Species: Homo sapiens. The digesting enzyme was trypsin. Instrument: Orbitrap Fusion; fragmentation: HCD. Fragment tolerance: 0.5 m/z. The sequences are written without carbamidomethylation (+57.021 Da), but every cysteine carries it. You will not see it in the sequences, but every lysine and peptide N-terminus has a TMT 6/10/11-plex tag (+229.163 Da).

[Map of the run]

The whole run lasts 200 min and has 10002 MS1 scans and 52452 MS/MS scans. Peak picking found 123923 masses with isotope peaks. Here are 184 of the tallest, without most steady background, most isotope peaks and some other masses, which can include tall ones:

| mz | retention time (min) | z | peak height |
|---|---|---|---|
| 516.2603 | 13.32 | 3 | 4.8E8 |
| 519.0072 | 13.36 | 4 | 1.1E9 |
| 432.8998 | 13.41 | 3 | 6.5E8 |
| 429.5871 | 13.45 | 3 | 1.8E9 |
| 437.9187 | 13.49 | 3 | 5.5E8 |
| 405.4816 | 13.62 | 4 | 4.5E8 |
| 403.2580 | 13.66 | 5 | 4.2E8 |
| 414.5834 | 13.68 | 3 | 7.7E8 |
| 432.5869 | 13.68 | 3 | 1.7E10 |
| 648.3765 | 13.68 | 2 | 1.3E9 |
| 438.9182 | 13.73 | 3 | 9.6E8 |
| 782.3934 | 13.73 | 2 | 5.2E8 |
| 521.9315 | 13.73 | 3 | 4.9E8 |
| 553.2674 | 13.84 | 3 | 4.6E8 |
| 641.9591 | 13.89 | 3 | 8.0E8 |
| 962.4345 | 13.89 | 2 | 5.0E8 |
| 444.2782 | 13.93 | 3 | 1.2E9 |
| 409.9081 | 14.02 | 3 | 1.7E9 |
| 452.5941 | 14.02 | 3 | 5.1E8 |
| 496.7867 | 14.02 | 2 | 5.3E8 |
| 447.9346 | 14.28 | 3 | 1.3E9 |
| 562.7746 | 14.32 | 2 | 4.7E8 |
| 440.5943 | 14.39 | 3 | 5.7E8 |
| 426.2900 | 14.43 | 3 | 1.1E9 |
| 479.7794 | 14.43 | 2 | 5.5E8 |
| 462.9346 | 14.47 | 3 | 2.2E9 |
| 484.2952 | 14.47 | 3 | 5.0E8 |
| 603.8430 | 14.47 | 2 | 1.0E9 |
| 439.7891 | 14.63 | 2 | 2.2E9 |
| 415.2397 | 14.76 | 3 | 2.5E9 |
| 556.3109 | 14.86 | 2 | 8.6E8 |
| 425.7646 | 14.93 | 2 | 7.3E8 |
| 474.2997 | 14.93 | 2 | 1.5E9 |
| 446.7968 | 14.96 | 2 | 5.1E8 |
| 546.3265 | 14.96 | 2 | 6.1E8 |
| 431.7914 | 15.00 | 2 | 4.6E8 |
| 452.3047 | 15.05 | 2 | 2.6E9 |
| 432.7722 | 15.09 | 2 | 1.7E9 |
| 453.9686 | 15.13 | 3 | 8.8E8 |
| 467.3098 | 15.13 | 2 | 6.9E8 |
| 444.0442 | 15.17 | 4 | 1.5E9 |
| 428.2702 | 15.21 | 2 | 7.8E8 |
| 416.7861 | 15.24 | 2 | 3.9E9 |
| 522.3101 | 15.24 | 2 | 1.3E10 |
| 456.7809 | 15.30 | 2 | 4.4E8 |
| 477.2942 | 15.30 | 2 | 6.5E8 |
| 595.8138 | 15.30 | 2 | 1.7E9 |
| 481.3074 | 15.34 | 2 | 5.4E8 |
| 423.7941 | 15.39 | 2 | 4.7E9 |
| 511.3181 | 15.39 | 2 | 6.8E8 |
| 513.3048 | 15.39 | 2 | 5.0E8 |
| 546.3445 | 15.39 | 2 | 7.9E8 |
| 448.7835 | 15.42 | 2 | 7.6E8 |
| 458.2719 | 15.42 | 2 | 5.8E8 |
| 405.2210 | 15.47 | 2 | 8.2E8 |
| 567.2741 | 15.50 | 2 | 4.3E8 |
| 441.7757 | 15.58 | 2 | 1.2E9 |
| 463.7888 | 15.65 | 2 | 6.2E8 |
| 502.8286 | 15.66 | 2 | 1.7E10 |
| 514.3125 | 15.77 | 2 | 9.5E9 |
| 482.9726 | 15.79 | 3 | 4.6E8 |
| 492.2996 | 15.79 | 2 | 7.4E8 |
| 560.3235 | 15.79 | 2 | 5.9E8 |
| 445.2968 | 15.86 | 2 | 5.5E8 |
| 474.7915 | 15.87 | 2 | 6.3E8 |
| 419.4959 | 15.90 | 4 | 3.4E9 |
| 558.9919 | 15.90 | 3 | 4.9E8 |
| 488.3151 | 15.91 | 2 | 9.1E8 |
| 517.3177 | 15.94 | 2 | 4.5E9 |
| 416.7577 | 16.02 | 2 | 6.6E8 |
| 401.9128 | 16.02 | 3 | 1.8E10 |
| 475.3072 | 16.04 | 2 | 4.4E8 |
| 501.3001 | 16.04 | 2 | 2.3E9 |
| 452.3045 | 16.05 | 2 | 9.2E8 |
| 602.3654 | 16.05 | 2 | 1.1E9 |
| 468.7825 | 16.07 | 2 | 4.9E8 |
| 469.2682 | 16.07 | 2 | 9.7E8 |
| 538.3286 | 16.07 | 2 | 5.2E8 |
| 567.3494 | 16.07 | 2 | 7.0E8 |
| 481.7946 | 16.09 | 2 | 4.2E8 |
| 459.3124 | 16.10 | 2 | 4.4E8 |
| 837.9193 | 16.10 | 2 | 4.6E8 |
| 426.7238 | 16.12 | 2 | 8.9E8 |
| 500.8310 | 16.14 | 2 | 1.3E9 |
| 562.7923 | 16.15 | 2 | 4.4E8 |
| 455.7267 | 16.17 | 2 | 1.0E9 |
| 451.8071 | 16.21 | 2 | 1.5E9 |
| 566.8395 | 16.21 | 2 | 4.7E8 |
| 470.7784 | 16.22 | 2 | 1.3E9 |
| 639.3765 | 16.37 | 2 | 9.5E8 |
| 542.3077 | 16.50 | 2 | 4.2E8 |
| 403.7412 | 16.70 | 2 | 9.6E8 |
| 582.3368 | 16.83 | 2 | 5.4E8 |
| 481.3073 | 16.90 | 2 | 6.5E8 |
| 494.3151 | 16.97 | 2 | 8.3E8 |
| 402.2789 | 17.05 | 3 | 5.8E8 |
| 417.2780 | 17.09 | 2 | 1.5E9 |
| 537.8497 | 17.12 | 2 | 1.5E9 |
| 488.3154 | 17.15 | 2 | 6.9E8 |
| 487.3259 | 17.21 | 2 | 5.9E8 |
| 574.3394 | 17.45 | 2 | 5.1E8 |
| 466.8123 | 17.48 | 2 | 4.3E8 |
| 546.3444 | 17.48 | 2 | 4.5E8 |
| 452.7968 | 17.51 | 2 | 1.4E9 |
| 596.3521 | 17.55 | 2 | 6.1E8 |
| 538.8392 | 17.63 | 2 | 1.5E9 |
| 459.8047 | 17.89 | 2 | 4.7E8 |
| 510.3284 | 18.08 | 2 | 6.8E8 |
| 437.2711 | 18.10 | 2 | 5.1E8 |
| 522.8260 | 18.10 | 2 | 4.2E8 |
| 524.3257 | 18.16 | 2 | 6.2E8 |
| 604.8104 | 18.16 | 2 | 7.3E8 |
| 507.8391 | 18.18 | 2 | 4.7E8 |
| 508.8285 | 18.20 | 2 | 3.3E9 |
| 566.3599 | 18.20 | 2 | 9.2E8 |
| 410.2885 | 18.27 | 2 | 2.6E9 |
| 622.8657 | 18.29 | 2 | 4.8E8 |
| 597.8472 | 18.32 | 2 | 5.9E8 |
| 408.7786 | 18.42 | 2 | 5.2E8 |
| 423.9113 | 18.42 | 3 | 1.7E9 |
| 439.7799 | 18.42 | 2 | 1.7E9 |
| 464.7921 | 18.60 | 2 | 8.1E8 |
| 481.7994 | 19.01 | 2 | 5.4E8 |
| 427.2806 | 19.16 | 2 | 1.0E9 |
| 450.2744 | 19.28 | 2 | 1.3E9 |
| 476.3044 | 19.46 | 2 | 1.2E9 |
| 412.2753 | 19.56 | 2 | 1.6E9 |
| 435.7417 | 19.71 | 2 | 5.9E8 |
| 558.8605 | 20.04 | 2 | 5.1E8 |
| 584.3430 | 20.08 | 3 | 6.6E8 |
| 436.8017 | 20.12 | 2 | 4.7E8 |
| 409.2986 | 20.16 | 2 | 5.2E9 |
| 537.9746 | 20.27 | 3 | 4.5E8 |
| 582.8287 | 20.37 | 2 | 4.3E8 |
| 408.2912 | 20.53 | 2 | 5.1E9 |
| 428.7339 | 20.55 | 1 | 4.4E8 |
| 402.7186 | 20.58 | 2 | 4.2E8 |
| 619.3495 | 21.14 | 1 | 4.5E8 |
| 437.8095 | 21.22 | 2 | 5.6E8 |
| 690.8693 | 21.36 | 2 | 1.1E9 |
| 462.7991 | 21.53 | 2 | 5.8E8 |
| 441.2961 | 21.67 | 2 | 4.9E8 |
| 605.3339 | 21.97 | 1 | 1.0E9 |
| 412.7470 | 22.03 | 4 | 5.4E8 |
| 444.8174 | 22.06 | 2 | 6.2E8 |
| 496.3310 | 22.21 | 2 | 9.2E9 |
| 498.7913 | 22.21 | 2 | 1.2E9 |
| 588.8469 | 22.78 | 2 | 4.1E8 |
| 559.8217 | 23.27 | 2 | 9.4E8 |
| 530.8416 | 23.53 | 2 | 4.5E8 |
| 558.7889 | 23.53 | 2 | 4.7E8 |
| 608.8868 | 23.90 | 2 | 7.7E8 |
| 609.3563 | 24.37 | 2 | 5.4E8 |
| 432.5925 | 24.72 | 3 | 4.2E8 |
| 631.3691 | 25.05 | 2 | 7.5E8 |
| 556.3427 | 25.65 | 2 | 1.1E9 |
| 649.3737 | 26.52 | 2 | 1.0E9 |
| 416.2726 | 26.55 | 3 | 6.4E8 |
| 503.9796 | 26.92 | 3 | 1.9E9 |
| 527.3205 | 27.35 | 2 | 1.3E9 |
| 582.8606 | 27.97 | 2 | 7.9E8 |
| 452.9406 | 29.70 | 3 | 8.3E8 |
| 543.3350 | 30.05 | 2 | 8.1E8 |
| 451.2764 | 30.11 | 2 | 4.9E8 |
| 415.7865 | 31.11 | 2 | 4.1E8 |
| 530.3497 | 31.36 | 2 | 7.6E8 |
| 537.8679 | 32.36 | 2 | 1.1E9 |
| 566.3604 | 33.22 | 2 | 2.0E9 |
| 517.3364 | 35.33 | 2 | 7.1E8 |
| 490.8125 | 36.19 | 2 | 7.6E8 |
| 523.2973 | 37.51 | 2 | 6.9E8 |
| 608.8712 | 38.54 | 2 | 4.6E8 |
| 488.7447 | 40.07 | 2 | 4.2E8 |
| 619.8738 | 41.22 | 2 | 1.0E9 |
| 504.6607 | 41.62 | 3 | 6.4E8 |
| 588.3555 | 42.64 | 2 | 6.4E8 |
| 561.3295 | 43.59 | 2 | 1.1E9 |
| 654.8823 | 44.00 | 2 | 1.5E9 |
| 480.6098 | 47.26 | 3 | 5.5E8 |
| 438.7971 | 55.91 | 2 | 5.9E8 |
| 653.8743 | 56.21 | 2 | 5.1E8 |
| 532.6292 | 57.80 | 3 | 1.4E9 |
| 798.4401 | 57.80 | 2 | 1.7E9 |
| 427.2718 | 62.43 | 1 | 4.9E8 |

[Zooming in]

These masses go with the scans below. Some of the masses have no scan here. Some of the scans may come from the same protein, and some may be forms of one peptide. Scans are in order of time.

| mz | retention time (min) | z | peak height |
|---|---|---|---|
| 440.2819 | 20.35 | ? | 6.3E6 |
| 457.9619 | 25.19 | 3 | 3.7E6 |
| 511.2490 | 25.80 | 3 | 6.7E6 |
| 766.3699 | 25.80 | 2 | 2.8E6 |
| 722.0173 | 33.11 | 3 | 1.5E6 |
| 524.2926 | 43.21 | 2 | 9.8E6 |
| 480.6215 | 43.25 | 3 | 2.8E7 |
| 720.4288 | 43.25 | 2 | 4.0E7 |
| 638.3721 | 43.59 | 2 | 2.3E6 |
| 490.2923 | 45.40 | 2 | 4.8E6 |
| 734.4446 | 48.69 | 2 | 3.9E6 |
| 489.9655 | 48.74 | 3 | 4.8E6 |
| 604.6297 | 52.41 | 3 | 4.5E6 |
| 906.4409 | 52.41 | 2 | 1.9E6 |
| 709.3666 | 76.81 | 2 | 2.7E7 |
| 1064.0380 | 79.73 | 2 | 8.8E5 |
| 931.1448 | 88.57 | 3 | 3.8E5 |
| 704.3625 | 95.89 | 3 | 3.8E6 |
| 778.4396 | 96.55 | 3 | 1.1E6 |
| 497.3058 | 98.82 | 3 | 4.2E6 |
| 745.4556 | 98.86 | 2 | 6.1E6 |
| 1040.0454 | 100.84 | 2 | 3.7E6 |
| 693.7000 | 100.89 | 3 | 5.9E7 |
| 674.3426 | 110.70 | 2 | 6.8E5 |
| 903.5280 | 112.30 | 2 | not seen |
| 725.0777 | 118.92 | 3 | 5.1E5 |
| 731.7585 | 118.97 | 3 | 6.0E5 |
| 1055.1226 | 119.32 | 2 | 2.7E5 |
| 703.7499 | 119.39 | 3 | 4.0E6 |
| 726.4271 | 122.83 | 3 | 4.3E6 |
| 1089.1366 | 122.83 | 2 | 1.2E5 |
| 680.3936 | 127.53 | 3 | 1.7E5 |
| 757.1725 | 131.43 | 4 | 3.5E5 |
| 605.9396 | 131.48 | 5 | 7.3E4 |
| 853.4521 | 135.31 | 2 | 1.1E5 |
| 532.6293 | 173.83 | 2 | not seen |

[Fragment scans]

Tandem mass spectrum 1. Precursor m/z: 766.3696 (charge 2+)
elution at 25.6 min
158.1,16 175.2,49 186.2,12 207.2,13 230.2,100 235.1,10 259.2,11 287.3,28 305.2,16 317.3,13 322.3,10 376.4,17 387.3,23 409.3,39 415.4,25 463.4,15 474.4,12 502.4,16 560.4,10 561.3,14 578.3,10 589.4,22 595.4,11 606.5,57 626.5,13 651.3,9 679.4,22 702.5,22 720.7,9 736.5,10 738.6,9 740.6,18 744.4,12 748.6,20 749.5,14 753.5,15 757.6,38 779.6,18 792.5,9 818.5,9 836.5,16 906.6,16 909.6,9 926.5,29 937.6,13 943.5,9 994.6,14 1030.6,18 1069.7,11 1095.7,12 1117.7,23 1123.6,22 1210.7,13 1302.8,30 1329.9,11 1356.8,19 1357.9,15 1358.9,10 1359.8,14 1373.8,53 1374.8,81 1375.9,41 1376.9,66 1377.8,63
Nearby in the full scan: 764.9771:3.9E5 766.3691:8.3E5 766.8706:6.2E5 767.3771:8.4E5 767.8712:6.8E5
Best hit: GQSSW[Trp->Kynurenin]GTGESFR
How sure: good, 90%
From: Lamin-B2 (LMNB2, Q03252)
Fragment matches:
y1	175.2
a1	259.2
b1	287.3
y2	322.3
a2	387.3
y3	409.3
b2	415.4
a3	474.4
b3	502.4
y5-NH3	578.3
b4	589.4
y5	595.4
y6-NH3	679.4
y7	753.5
prec-H2O^2+	757.6
b5	779.6
b6-H2O	818.5
b6	836.5
a7	909.6
y8-NH3	926.5
b7	937.6
y8	943.5
b8	994.6
y9	1030.6
y10	1117.7
b9	1123.6
b10	1210.7

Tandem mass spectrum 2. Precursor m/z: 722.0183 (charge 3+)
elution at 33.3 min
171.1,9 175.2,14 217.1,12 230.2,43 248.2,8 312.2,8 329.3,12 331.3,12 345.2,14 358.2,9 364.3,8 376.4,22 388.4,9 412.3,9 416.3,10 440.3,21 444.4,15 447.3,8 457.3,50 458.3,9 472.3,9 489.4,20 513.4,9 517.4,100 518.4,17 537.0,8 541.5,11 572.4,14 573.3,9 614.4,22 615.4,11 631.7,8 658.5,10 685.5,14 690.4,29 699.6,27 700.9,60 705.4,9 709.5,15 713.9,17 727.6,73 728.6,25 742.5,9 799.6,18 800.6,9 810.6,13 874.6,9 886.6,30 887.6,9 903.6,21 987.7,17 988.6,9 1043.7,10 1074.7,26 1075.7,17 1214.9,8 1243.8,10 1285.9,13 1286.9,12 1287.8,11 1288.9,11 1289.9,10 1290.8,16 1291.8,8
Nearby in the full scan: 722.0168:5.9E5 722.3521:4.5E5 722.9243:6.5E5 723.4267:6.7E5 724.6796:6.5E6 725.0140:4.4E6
Best hit: TGEPLM[Oxidation]SESTSNIDQGPR
How sure: firm, 99%
From: Bromodomain adjacent to zinc finger domain protein 1A (BAZ1A, Q9NRL2)
Fragment matches:
y1	175.2
y3	329.3
b1	331.3
b5^2+	364.3
b2	388.4
y4-NH3	440.3
y4	457.3
y4 iso1	458.3
a3	489.4
b3	517.4
b3 iso1	518.4
y5	572.4
b4	614.4
b4 iso1	615.4
y6	685.5
a5	699.6
b5-H2O	709.5
b5	727.6
b5 iso1	728.6
y7	799.6
y7 iso1	800.6
b6	874.6
y8	886.6
y8 iso1	887.6
y9	987.7
y9 iso1	988.6
y10	1074.7
y10 iso1	1075.7
y12	1290.8
y12 iso1	1291.8

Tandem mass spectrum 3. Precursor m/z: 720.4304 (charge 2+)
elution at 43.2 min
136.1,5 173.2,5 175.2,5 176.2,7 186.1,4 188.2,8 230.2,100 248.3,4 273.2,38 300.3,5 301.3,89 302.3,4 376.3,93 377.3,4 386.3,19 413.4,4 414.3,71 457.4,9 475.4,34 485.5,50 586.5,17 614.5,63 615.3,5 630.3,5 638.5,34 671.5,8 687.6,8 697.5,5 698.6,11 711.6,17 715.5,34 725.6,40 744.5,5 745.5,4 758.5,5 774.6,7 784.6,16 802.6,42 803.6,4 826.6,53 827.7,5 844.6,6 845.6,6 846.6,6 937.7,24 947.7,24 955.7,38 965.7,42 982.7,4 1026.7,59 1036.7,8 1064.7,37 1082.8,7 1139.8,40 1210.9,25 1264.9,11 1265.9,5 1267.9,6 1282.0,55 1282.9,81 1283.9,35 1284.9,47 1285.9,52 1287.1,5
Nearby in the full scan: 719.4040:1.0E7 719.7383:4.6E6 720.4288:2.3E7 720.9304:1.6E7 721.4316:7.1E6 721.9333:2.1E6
Best hit: ALAETSYVK
How sure: firm, 99%
From: Melanoma-associated antigen 4 (MAGEA4, P43358) (or a close relative)
Fragment matches:
immonium Y	136.1
a1	273.2
b1	301.3
y1	376.3
y1 iso1	377.3
a2	386.3
b2	414.3
a3 or y2-H2O	457.4
y2	475.4
b3	485.5
a4	586.5
b4	614.5
y3	638.5
a5	687.6
b5-H2O	697.5
prec-H2O^2+	711.6
b5	715.5
y4	725.6
a6	774.6
b6-H2O	784.6
b6	802.6
b6 iso1	803.6
y5	826.6
y5 iso1	827.7
y6-H2O or a7	937.7
b7-H2O	947.7
y6	955.7
b7	965.7
y7	1026.7
a8	1036.7
b8	1064.7
y8	1139.8

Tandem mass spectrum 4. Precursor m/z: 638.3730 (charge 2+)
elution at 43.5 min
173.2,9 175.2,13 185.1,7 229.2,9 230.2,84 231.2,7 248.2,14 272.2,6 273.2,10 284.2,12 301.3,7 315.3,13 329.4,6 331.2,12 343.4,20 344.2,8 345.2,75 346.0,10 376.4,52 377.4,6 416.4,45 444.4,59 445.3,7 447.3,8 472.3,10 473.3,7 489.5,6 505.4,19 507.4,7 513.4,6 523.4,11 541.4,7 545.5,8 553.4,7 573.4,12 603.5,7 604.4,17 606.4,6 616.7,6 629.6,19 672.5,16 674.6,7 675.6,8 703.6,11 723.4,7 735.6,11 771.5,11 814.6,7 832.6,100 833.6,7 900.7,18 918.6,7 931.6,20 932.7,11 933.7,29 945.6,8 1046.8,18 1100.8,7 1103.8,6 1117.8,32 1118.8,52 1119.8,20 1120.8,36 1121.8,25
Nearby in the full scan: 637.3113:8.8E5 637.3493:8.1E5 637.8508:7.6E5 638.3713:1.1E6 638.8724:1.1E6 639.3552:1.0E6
Best hit: DVPMVEK
How sure: firm, 99%
From: AP-3 complex subunit delta-1 (AP3D1, O14617)
Fragment matches:
b1	345.2
y1	376.4
y1 iso1	377.4
a2	416.4
b2	444.4
b2 iso1	445.3
y2	505.4
a3	513.4
b3-H2O	523.4
b3	541.4
y3	604.4
prec-H2O^2+	629.6
b4	672.5
y4	735.6
b5	771.5
y5-H2O	814.6
y5	832.6
y5 iso1	833.6
b6	900.7
y6	931.6
y6 iso1	932.7

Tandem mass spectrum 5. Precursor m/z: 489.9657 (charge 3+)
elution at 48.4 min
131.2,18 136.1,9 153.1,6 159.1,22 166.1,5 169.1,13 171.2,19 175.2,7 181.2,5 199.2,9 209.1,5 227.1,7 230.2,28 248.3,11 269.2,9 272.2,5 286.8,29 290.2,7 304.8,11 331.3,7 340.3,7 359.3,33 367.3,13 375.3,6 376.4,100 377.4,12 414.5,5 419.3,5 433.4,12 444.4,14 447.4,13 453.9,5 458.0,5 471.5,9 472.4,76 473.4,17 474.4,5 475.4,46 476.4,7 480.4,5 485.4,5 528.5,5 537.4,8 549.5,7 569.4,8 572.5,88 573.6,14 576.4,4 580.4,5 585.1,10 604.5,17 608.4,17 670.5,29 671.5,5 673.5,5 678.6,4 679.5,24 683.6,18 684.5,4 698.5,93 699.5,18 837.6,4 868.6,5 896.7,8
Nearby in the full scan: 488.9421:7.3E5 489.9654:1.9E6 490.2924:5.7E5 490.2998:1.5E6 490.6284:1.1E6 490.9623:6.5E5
Best hit: ELPEPTPVK
How sure: firm, 99%
From: Bromodomain adjacent to zinc finger domain protein 1A (BAZ1A, Q9NRL2)
Fragment matches:
y3^2+	286.8
a1	331.3
b1	359.3
y1	376.4
y1 iso1	377.4
a2	444.4
b2	472.4
b2 iso1	473.4
y2	475.4
y2 iso1	476.4
b3	569.4
y3	572.5
y3 iso1	573.6
y4	673.5
b4	698.5
b4 iso1	699.5
b6	896.7

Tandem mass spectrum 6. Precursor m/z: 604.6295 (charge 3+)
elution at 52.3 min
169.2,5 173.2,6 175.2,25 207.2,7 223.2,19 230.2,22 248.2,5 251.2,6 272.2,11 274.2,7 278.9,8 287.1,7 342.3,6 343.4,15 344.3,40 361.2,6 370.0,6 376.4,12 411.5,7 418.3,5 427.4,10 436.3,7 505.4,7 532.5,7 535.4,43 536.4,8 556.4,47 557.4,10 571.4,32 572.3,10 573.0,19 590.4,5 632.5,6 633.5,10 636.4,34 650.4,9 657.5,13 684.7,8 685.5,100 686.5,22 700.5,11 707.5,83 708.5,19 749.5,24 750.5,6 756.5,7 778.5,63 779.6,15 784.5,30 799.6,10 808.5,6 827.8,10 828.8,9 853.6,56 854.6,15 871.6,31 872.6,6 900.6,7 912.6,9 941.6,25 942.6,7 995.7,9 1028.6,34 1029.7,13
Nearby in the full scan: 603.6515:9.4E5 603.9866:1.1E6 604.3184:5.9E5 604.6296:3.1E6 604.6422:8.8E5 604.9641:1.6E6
Best hit: NPDEVSYAGDNFVR
How sure: firm, 99%
From: Pre-mRNA-splicing factor SLU7 (SLU7, O95391)
Fragment matches:
y1	175.2
y2	274.2
b4^2+	343.4
b1	344.3
y4	535.4
y4 iso1	536.4
b3	556.4
b3 iso1	557.4
b9-H2O^2+	573.0
y5-H2O	632.5
y5-NH3	633.5
y5	650.4
a4	657.5
b4	685.5
y6	707.5
y6 iso1	708.5
a5	756.5
y7	778.5
y7 iso1	779.6
b5	784.5
b6-H2O	853.6
b6	871.6
b6 iso1	872.6
y8	941.6
y8 iso1	942.6
y9	1028.6
y9 iso1	1029.7

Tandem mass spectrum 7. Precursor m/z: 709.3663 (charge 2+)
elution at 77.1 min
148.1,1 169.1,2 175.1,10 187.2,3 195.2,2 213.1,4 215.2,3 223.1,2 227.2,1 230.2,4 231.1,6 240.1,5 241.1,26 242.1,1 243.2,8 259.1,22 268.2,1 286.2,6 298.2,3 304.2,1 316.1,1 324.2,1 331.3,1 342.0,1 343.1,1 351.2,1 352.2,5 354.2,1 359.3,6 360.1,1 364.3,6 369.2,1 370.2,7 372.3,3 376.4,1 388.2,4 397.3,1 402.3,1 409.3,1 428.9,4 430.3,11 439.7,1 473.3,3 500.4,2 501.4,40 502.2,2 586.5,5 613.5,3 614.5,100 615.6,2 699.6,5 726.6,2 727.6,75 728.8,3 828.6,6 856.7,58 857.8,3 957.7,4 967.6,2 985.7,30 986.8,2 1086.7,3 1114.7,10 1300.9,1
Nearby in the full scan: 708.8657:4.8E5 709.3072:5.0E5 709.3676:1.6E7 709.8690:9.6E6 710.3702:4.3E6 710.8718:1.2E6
Best hit: EAALLEEEEGV
How sure: firm, 99%
From: Melanoma-associated antigen 4 (MAGEA4, P43358)
Fragment matches:
y2	175.1
y3-H2O	286.2
b1	359.3
b1 iso1	360.1
b2	430.3
a3	473.3
b3	501.4
b3 iso1	502.2
a4	586.5
b4	614.5
b4 iso1	615.6
a5	699.6
b5	727.6
b5 iso1	728.8
a6	828.6
b6	856.7
b6 iso1	857.8
a7	957.7
b7	985.7
b7 iso1	986.8
a8	1086.7
b8	1114.7

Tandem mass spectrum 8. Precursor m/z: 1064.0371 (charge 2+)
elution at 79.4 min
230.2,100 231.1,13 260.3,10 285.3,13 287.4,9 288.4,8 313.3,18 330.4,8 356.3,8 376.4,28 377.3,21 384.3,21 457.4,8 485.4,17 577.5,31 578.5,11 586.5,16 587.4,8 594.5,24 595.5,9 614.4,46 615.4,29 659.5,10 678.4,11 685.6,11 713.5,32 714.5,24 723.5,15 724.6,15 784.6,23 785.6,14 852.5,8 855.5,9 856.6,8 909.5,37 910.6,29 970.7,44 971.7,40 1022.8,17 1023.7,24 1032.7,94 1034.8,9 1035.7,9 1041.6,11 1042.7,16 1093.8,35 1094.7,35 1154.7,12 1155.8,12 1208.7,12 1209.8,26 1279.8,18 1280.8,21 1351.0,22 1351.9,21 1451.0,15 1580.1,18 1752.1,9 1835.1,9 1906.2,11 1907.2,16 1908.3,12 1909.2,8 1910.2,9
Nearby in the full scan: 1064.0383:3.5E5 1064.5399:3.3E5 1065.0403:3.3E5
Best hit: M[Oxidation]ATEVAADALGEEW[Dioxidation]K
How sure: good, 90%
From: Small ribosomal subunit protein eS6 (RPS6, P62753)
Fragment matches:
y1	376.4
y2-NH3	577.5
y2-NH3 iso1	578.5
y2	594.5
y2 iso1	595.5
b4	678.4
y3	723.5
y4	852.5
y5	909.5
y6	1022.8
b8	1034.8
y7	1093.8
y8	1208.7
y9	1279.8
y10	1351.0
y10 iso1	1351.9
b14	1752.1

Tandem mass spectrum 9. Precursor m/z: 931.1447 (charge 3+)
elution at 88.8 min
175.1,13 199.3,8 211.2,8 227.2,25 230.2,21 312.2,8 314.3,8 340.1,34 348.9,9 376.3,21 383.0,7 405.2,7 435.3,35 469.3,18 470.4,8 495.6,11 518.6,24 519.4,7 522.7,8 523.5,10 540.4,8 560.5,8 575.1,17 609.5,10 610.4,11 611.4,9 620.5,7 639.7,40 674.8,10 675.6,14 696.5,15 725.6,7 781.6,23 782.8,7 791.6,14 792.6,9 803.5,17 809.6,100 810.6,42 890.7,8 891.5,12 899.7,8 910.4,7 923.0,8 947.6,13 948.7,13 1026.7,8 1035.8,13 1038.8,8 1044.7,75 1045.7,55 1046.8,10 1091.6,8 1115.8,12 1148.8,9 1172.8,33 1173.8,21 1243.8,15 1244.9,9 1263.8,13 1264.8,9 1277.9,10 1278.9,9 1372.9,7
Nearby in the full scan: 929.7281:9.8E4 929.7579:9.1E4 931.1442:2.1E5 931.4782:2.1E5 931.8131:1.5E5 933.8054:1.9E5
Best hit: HQNSLPELEAAEAGAPGSGPVDLFR
How sure: firm, 99%
From: Leukocyte receptor cluster member 1 (LENG1, Q96BZ8)
Fragment matches:
y1	175.1
b4^2+	348.9
b5^2+	405.2
y3	435.3
b7^2+	518.6
b8^2+	575.1
b3	609.5
b9^2+	639.7
b4	696.5
a5	781.6
b5-H2O	791.6
y7	803.5
b5	809.6
y8	890.7
b16^2+	923.0
y9	947.6
y10-H2O	1026.7
b7	1035.8
y10	1044.7
y10 iso1	1045.7
y11	1115.8
b8	1148.8
y12	1172.8
y12 iso1	1173.8
y13	1243.8
y13 iso1	1244.9
b9	1277.9
b9 iso1	1278.9
y14	1372.9

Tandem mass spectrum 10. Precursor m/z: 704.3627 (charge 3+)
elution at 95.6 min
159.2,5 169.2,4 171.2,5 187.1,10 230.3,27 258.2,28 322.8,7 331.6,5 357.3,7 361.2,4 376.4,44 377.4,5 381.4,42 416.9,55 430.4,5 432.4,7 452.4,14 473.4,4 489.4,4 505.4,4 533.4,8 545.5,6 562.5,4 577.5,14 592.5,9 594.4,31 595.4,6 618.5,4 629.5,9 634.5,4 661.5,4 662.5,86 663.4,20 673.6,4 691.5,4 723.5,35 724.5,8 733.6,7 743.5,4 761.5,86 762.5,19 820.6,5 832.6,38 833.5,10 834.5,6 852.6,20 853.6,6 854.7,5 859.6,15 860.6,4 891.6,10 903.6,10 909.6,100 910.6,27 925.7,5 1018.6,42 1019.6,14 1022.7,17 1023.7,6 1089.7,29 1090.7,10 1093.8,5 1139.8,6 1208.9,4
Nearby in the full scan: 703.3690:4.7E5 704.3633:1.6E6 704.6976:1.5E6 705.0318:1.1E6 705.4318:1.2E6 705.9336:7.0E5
Compared with scan 8, this peptide measures about 15.99 Da lighter. Shared peaks include scan 8's y1, y2, y3, y4, y5, y6, y7 and y8. Shifted by that mass: that scan's b4 to 662.5, b8 to 1018.6.
Best hit: MATEVAADALGEEW[Dioxidation]K
How sure: good, 90%
From: Small ribosomal subunit protein eS6 (RPS6, P62753)
Fragment matches:
b1	361.2
y1	376.4
y1 iso1	377.4
b5^2+	381.4
b6^2+	416.9
b2	432.4
b7^2+	452.4
a3	505.4
b3	533.4
b9^2+	545.5
y2-NH3	577.5
y2	594.4
y2 iso1	595.4
a4	634.5
b4	662.5
b4 iso1	663.4
y3	723.5
y3 iso1	724.5
a5	733.6
b5-H2O	743.5
b5	761.5
b5 iso1	762.5
b6	832.6
b6 iso1	833.5
y4	852.6
y4 iso1	853.6
b14-H2O^2+	859.6
y5-H2O	891.6
b7	903.6
y5	909.6
y5 iso1	910.6
b8	1018.6
b8 iso1	1019.6
y6	1022.7
y6 iso1	1023.7
b9	1089.7
b9 iso1	1090.7
y7	1093.8
y8	1208.9

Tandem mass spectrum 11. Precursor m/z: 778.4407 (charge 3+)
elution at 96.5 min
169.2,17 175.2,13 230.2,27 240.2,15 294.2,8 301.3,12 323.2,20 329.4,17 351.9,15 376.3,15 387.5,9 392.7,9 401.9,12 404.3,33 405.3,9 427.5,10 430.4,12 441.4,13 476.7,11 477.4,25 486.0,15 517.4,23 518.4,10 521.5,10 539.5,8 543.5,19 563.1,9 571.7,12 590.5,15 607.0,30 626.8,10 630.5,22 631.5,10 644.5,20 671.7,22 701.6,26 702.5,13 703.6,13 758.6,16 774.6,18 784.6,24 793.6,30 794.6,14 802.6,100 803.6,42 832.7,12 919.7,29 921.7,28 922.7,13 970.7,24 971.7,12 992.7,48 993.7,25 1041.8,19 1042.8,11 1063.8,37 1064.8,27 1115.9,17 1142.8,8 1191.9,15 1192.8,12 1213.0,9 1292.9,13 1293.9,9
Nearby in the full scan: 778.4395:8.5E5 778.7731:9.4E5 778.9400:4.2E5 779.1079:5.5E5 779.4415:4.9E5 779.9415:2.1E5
Best hit: VTITGTPAATQAAQYLITQR
How sure: firm, 99%
From: RNA-binding protein Nova-1 (NOVA1, P51513)
Fragment matches:
y1	175.2
a1	301.3
b1	329.4
y3	404.3
y3 iso1	405.3
b2	430.4
y4	517.4
y4 iso1	518.4
b3	543.5
b10-H2O^2+	563.1
y5	630.5
y5 iso1	631.5
b4	644.5
b12^2+	671.7
b5	701.6
b5 iso1	702.5
a6	774.6
b6-H2O	784.6
y6	793.6
y6 iso1	794.6
b6	802.6
b6 iso1	803.6
y7	921.7
y7 iso1	922.7
b8	970.7
b8 iso1	971.7
y8	992.7
y8 iso1	993.7
b9	1041.8
b9 iso1	1042.8
y9	1063.8
y9 iso1	1064.8
b10	1142.8
y10	1191.9
y10 iso1	1192.8
y11	1292.9
y11 iso1	1293.9

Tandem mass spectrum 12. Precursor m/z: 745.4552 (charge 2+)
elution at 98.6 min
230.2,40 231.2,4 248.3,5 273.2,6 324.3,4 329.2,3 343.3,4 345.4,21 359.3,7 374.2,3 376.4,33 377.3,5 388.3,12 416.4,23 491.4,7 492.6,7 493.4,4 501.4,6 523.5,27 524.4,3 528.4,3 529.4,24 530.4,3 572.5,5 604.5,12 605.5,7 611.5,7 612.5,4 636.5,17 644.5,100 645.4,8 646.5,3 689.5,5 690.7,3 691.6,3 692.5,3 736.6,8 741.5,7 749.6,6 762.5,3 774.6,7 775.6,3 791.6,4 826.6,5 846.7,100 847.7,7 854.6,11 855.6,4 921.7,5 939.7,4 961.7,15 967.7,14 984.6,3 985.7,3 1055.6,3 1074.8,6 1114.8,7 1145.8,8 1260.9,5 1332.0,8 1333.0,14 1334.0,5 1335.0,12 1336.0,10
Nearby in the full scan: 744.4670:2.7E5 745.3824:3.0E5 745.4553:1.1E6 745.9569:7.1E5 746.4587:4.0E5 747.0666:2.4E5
Best hit: DAIDPLLFK
How sure: firm, 99%
From: Bromodomain adjacent to zinc finger domain protein 1A (BAZ1A, Q9NRL2)
Fragment matches:
b1	345.4
y1	376.4
y1 iso1	377.3
a2	388.3
b2	416.4
a3	501.4
y2	523.5
y2 iso1	524.4
b3	529.4
b3 iso1	530.4
y3	636.5
b4	644.5
b4 iso1	645.4
prec-H2O^2+	736.6
b5	741.5
y4	749.6
a6	826.6
y5	846.7
y5 iso1	847.7
b6	854.6
b6 iso1	855.6
a7	939.7
y6	961.7
b7	967.7
y7	1074.8
b8	1114.8
y8	1145.8

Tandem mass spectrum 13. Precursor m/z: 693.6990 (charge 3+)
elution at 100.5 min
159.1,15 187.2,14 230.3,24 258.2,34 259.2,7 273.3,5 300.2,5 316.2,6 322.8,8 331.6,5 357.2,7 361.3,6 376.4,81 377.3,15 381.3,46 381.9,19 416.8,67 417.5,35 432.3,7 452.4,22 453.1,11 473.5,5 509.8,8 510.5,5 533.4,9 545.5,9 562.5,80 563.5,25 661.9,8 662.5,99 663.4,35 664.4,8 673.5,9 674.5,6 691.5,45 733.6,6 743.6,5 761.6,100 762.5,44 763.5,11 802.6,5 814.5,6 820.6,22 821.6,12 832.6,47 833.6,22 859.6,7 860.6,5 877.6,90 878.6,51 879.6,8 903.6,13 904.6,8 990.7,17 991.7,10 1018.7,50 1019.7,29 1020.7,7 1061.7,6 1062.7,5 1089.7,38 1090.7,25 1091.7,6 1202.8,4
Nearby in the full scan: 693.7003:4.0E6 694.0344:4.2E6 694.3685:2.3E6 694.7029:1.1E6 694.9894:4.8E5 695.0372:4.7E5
Compared with scan 10, this peptide measures about 31.99 Da lighter. Shared peaks include scan 10's b5^2+, b6, b6^2+, b7, b7^2+, b8, b9 and y1. Moved by the same mass: scan 10's y2 to 562.5, y3 to 691.5, y4 to 820.6, y5 to 877.6, y6 to 990.7.
Best hit: MATEVAADALGEEWK
How sure: firm, 99%
From: Small ribosomal subunit protein eS6 (RPS6, P62753)
Fragment matches:
immonium W	159.1
b1	361.3
y1	376.4
y1 iso1	377.3
b5^2+	381.3
b6^2+	416.8
b2	432.3
b7^2+	452.4
b3	533.4
b9^2+ or y2-NH3	545.5
y2	562.5
y2 iso1	563.5
b4	662.5
b4 iso1	663.4
y3-H2O	673.5
y3	691.5
a5	733.6
b5-H2O	743.6
b5	761.6
b5 iso1	762.5
y4-H2O	802.6
b6-H2O	814.5
y4	820.6
y4 iso1	821.6
b6	832.6
b6 iso1	833.6
y5-H2O	859.6
y5	877.6
y5 iso1	878.6
b7	903.6
b7 iso1	904.6
y6	990.7
y6 iso1	991.7
b8	1018.7
b8 iso1	1019.7
y7	1061.7
y7 iso1	1062.7
b9	1089.7
b9 iso1	1090.7
b10	1202.8

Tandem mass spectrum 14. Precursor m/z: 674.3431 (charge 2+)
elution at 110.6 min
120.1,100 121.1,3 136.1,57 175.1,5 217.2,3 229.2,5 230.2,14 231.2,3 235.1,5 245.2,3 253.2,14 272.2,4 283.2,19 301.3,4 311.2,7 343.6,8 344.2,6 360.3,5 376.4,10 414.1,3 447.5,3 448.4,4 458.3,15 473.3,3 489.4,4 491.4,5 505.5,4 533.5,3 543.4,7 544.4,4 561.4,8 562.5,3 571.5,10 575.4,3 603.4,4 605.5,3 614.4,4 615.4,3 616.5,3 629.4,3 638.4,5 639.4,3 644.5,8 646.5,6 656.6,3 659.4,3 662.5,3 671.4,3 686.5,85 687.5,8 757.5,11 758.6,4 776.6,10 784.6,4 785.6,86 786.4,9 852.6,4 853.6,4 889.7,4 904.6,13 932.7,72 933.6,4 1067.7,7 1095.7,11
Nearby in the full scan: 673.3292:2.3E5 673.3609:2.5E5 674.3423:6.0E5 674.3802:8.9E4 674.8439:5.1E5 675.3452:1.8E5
Best hit: NNIDVFYFS
How sure: firm, 99%
From: AP-1 complex subunit beta-1 (AP1B1, Q10567) (or a close relative)
Fragment matches:
immonium F	120.1
immonium Y	136.1
y2-H2O	235.1
y2	253.2
b1	344.2
b2	458.3
a3	543.4
b3	571.5
y5-H2O	644.5
y5	662.5
b4	686.5
b4 iso1	687.5
a5	757.5
b5	785.6
b5 iso1	786.4
a6	904.6
b6	932.7
b6 iso1	933.6
a7	1067.7
b7	1095.7

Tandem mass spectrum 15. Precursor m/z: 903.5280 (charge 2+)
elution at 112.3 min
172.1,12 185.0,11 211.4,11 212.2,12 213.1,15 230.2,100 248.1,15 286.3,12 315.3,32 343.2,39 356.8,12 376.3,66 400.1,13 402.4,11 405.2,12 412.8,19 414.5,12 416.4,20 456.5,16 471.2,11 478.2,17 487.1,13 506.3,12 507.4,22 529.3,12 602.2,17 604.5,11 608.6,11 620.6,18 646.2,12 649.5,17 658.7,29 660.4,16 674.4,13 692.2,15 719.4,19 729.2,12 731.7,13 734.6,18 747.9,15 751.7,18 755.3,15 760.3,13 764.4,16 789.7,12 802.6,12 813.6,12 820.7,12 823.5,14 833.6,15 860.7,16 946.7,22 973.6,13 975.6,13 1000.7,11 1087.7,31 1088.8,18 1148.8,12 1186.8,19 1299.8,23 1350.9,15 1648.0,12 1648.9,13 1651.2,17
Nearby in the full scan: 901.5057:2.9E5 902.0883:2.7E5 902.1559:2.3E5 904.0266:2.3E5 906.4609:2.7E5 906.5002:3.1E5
Best hit: LLSDSDLNVLMK
How sure: firm, 99%
From: Armadillo repeat-containing protein 8 (ARMC8, Q8IUR7)
Fragment matches:
a1	315.3
b1	343.2
y1	376.3
b2	456.5
y2	507.4
y3	620.6
b4	658.7
y4	719.4
y5	833.6
b6	860.7
y6	946.7
b7	973.6
b8	1087.7
b8 iso1	1088.8
y8	1148.8
b9	1186.8
b10	1299.8
y10	1350.9

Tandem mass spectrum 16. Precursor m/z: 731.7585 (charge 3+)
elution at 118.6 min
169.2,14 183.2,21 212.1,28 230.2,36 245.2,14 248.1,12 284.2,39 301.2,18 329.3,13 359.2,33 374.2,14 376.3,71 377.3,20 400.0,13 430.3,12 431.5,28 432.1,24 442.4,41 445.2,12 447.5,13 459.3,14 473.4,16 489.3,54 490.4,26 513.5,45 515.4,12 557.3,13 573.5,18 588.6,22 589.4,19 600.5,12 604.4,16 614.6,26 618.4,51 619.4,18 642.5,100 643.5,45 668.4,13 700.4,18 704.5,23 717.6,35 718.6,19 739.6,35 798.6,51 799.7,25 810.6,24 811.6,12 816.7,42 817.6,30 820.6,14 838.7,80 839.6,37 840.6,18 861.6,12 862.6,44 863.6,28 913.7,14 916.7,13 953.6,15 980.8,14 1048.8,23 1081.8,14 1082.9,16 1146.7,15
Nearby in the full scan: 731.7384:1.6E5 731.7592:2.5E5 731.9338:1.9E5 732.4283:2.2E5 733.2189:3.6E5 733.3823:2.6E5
Best hit: VLAEPVPLPADPM[Oxidation]ELK
How sure: firm, 99%
From: Surfeit locus protein 1 (SURF1, Q15526)
Fragment matches:
y2^2+	245.2
b1	329.3
y1	376.3
y1 iso1	377.3
b2	442.4
y2	489.3
b3	513.5
y8^2+ or b9^2+	573.5
y3	618.4
y3 iso1	619.4
b4	642.5
b4 iso1	643.5
b5	739.6
a6	810.6
b6-H2O	820.6
b6	838.7
b6 iso1	839.6
y5	862.6
y5 iso1	863.6
b8 or y7	1048.8

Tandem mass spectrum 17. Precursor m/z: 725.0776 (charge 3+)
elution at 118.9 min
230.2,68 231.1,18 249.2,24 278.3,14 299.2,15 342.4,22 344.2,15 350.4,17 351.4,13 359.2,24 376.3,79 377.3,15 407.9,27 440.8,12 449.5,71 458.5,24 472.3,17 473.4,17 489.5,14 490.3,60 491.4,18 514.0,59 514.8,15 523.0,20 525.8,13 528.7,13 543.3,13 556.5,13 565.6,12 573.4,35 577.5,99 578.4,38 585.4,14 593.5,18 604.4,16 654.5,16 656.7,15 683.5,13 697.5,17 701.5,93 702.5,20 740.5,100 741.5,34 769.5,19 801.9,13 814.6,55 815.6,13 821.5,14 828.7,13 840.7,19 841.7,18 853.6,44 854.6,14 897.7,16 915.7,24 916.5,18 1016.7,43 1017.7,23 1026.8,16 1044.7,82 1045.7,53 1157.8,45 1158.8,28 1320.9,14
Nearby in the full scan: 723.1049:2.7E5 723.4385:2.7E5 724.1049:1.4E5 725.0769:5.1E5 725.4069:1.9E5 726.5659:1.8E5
Best hit: ELTQLTELYLYSNK
How sure: firm, 99%
From: Leucine-rich repeat protein SHOC-2 (SHOC2, Q9UQ13)
Fragment matches:
y1	376.3
y1 iso1	377.3
b2 or y2-H2O	472.3
y2	490.3
y2 iso1	491.4
b7-H2O^2+	514.0
b7^2+	523.0
y7^2+	565.6
b3	573.4
y3	577.5
y3 iso1	578.4
b4-H2O	683.5
b4	701.5
b4 iso1	702.5
y4	740.5
y4 iso1	741.5
b5	814.6
b5 iso1	815.6
y5	853.6
y5 iso1	854.6
b6-H2O	897.7
b6	915.7
b6 iso1	916.5
y6	1016.7
y6 iso1	1017.7
b7	1044.7
b7 iso1	1045.7
b8	1157.8
b8 iso1	1158.8
b9	1320.9

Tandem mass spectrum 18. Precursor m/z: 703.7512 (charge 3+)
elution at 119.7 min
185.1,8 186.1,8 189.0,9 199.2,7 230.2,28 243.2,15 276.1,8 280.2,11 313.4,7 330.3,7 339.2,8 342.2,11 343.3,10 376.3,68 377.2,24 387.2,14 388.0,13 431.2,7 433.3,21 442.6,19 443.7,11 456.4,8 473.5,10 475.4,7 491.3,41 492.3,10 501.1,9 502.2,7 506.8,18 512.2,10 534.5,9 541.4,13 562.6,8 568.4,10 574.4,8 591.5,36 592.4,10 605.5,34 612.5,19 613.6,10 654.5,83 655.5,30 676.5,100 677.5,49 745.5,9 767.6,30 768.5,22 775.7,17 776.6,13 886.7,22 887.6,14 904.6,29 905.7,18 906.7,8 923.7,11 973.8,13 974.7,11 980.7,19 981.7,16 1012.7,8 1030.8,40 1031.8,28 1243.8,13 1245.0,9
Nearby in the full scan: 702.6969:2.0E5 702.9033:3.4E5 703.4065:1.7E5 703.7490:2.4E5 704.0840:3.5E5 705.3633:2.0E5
Best hit: LVYAPLSGVGGVLYDK
How sure: firm, 99%
From: Ribosome biogenesis protein BMS1 homolog (BMS1, Q14692)
Fragment matches:
y1^2+	189.0
y1	376.3
y1 iso1	377.2
b2	442.6
y2-H2O	473.5
y2	491.3
y2 iso1	492.3
b3	605.5
y10^2+	612.5
y3	654.5
y3 iso1	655.5
b4	676.5
b4 iso1	677.5
y4	767.6
b6	886.7
b6 iso1	887.6
y6	923.7
b7	973.8
y7	980.7
b8-H2O	1012.7
b8	1030.8
b8 iso1	1031.8
b11	1243.8
b11 iso1	1245.0

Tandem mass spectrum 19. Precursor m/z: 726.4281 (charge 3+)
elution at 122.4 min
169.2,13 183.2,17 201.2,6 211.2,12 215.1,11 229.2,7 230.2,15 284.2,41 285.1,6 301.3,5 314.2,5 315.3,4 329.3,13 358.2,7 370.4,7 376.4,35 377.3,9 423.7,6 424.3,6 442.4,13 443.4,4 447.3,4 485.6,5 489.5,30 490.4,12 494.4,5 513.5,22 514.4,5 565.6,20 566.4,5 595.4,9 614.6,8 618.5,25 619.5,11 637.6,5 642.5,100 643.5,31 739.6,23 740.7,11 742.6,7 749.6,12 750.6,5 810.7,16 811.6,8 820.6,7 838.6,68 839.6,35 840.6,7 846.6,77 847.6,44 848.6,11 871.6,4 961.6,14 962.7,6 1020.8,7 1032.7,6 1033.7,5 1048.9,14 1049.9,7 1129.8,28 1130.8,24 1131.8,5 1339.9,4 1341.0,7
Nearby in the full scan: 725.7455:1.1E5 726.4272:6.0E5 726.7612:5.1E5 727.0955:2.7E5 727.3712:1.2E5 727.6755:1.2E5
Relative to scan 16, the neutral mass is about 15.99 Da lighter. The peaks in common include scan 16's b2, b3, b4, b5, b6, y1, y2 and y3. Moved by the same mass: scan 16's y5 to 846.6.
Best hit: VLAEPVPLPADPMELK
How sure: firm, 99%
From: Surfeit locus protein 1 (SURF1, Q15526)
Fragment matches:
a1	301.3
b1	329.3
y1	376.4
y1 iso1	377.3
b2	442.4
b2 iso1	443.4
a3	485.6
y2	489.5
y2 iso1	490.4
b3	513.5
b3 iso1	514.4
y8^2+	565.6
a4	614.6
y3	618.5
y3 iso1	619.5
b4	642.5
b4 iso1	643.5
b5	739.6
b5 iso1	740.7
y4	749.6
y4 iso1	750.6
a6	810.7
b6-H2O	820.6
b6	838.6
b6 iso1	839.6
y5	846.6
y5 iso1	847.6
y6	961.6
y6 iso1	962.7
y7	1032.7
b8	1048.9
b8 iso1	1049.9
y8	1129.8
y8 iso1	1130.8
y10	1339.9

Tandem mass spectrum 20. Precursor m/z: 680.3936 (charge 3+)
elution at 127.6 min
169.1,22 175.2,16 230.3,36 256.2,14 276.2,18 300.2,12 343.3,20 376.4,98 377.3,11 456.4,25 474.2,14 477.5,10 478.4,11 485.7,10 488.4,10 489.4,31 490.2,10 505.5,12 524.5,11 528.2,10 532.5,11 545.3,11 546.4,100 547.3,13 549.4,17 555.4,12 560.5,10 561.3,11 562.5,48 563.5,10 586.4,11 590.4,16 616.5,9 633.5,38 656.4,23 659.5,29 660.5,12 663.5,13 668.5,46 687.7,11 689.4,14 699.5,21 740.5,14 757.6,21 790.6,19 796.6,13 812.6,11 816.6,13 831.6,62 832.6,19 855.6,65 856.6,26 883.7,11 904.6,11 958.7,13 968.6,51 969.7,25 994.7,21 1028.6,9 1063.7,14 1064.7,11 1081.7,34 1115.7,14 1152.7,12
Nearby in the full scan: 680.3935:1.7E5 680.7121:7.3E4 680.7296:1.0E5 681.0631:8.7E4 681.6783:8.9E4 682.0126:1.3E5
Best hit: ILPDYYSPAMLGLK
How sure: firm, 99%
From: Growth hormone-regulated TBC protein 1 (GRTP1, Q5TC63)
Fragment matches:
b1	343.3
y1	376.4
y1 iso1	377.3
b2	456.4
y2	489.4
y2 iso1	490.2
b7-H2O^2+	532.5
y3	546.4
y3 iso1	547.3
b9-H2O^2+	616.5
y4	659.5
y4 iso1	660.5
b4	668.5
y5	790.6
b5	831.6
y7	958.7
b6	994.7
y8-NH3	1028.6
b7-H2O	1063.7
b7-H2O iso1	1064.7
b7	1081.7

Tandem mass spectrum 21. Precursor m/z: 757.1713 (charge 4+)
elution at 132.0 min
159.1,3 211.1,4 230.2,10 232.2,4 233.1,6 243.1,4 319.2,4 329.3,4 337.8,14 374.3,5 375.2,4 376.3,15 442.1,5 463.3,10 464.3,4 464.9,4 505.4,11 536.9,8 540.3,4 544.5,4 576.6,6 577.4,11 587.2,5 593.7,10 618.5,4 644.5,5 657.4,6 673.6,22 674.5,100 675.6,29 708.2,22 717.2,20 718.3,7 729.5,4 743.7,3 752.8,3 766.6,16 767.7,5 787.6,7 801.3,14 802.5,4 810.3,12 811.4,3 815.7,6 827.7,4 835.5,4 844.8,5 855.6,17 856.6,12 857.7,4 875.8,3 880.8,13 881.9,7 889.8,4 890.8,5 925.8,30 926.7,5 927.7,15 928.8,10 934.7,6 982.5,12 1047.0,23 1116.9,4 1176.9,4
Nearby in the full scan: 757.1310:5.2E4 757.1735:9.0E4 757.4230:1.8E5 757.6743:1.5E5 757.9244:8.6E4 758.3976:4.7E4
Best hit: KLDSLGLCSVSCALEFIPNSK
How sure: firm, 99%
From: Translational activator of cytochrome c oxidase 1 (TACO1, Q9BSH4)
Fragment matches:
y2^2+	232.2
y4^2+	337.8
y1	376.3
y2	463.3
b6^2+	536.9
y3	577.4
b7^2+	593.7
y4-NH3	657.4
b8^2+	673.6
y4	674.5
y4 iso1	675.6
b9^2+	717.2
b10^2+	766.6
b11-H2O^2+ or b11-NH3^2+	801.3
b11^2+	810.3
b3	815.7
b13^2+	925.8
y6	934.7
b14^2+	982.5
b15^2+	1047.0

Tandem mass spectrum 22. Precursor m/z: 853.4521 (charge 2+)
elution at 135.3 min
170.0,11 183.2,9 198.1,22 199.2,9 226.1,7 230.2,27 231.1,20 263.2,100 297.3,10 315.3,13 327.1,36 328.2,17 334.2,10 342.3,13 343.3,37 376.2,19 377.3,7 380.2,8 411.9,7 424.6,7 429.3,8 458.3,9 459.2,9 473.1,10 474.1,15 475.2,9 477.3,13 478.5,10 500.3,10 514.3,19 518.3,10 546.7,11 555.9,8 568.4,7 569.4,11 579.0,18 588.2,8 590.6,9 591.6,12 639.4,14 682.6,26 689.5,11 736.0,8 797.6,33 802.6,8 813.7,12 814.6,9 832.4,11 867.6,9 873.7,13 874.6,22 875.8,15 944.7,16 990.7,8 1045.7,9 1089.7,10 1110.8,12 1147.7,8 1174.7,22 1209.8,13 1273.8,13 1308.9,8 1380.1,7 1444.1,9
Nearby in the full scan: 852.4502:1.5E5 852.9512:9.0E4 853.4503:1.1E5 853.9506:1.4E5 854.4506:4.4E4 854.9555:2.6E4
Best hit: IPELDM[Oxidation]TEVVAPF
How sure: firm, 99%
From: Prosaposin (PSAP, P07602)
Fragment matches:
y2	263.2
a1	315.3
y3	334.2
b1	343.3
b3	569.4
b4	682.6
b5	797.6
b6	944.7
b7	1045.7
b8	1174.7
b9	1273.8

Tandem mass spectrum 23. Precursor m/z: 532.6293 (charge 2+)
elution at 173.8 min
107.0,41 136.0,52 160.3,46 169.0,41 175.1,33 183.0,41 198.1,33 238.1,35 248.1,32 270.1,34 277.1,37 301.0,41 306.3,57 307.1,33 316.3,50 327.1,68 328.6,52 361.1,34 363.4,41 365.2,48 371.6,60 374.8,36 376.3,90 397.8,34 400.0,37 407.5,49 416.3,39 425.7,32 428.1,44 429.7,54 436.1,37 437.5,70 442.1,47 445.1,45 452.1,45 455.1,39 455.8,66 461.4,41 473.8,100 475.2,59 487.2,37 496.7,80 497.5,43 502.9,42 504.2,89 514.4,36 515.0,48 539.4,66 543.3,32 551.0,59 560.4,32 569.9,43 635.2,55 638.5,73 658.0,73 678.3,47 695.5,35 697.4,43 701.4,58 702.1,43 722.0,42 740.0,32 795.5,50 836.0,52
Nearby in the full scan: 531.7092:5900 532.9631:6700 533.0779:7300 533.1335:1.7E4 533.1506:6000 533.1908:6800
Best hit: no confident match

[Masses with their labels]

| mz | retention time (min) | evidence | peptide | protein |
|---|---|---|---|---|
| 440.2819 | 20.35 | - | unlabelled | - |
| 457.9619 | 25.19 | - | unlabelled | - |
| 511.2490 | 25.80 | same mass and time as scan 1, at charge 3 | GQSSW[Trp->Kynurenin]GTGESFR | LMNB2 |
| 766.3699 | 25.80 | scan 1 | GQSSW[Trp->Kynurenin]GTGESFR | LMNB2 |
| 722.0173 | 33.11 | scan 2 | TGEPLM[Oxidation]SESTSNIDQGPR | BAZ1A |
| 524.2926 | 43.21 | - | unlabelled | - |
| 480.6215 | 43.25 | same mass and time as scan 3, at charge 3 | ALAETSYVK | MAGEA4 (or a close relative) |
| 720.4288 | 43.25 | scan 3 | ALAETSYVK | MAGEA4 (or a close relative) |
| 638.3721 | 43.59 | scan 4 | DVPMVEK | AP3D1 |
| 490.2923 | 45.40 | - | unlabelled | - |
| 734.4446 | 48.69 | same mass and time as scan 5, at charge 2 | ELPEPTPVK | BAZ1A |
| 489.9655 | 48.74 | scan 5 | ELPEPTPVK | BAZ1A |
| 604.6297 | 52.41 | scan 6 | NPDEVSYAGDNFVR | SLU7 |
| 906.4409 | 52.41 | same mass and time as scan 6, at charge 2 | NPDEVSYAGDNFVR | SLU7 |
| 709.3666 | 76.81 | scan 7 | EAALLEEEEGV | MAGEA4 |
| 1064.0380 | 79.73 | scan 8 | M[Oxidation]ATEVAADALGEEW[Dioxidation]K | RPS6 |
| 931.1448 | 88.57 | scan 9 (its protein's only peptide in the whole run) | HQNSLPELEAAEAGAPGSGPVDLFR | LENG1 (rests on one peptide) |
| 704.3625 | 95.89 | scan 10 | MATEVAADALGEEW[Dioxidation]K | RPS6 |
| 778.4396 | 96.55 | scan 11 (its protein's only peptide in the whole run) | VTITGTPAATQAAQYLITQR | NOVA1 (rests on one peptide) |
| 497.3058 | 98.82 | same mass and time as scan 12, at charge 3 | DAIDPLLFK | BAZ1A |
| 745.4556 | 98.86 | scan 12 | DAIDPLLFK | BAZ1A |
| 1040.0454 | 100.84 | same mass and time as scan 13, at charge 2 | MATEVAADALGEEWK | RPS6 |
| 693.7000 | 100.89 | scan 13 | MATEVAADALGEEWK | RPS6 |
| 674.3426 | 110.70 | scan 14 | NNIDVFYFS | AP1B1 (or a close relative) |
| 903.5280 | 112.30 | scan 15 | LLSDSDLNVLMK | ARMC8 |
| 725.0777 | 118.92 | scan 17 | ELTQLTELYLYSNK | SHOC2 |
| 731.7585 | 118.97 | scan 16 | VLAEPVPLPADPM[Oxidation]ELK | SURF1 |
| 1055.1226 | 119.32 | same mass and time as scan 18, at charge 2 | LVYAPLSGVGGVLYDK | BMS1 |
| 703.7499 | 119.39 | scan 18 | LVYAPLSGVGGVLYDK | BMS1 |
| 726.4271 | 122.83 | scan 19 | VLAEPVPLPADPMELK | SURF1 |
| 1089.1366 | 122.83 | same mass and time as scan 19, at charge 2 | VLAEPVPLPADPMELK | SURF1 |
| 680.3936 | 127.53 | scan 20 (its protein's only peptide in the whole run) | ILPDYYSPAMLGLK | GRTP1 (rests on one peptide) |
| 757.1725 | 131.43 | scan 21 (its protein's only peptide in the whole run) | KLDSLGLCSVSCALEFIPNSK | TACO1 (rests on one peptide) |
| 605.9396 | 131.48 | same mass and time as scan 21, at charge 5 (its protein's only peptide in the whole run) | KLDSLGLCSVSCALEFIPNSK | TACO1 (rests on one peptide) |
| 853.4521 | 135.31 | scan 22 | IPELDM[Oxidation]TEVVAPF | PSAP |
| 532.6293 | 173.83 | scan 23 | unlabelled | - |

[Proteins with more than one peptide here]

- Scans 2, 5 and 12: 3 peptides of Bromodomain adjacent to zinc finger domain protein 1A (BAZ1A, Q9NRL2). These scans cover residues 183-191, 409-417 and 859-876 of its 1556 residues.
- Scans 3 and 7: 2 peptides of Melanoma-associated antigen 4 (MAGEA4, P43358). These scans cover residues 278-286 and 307-317 of its 317 residues. 1 of the peptides could also come from a close relative.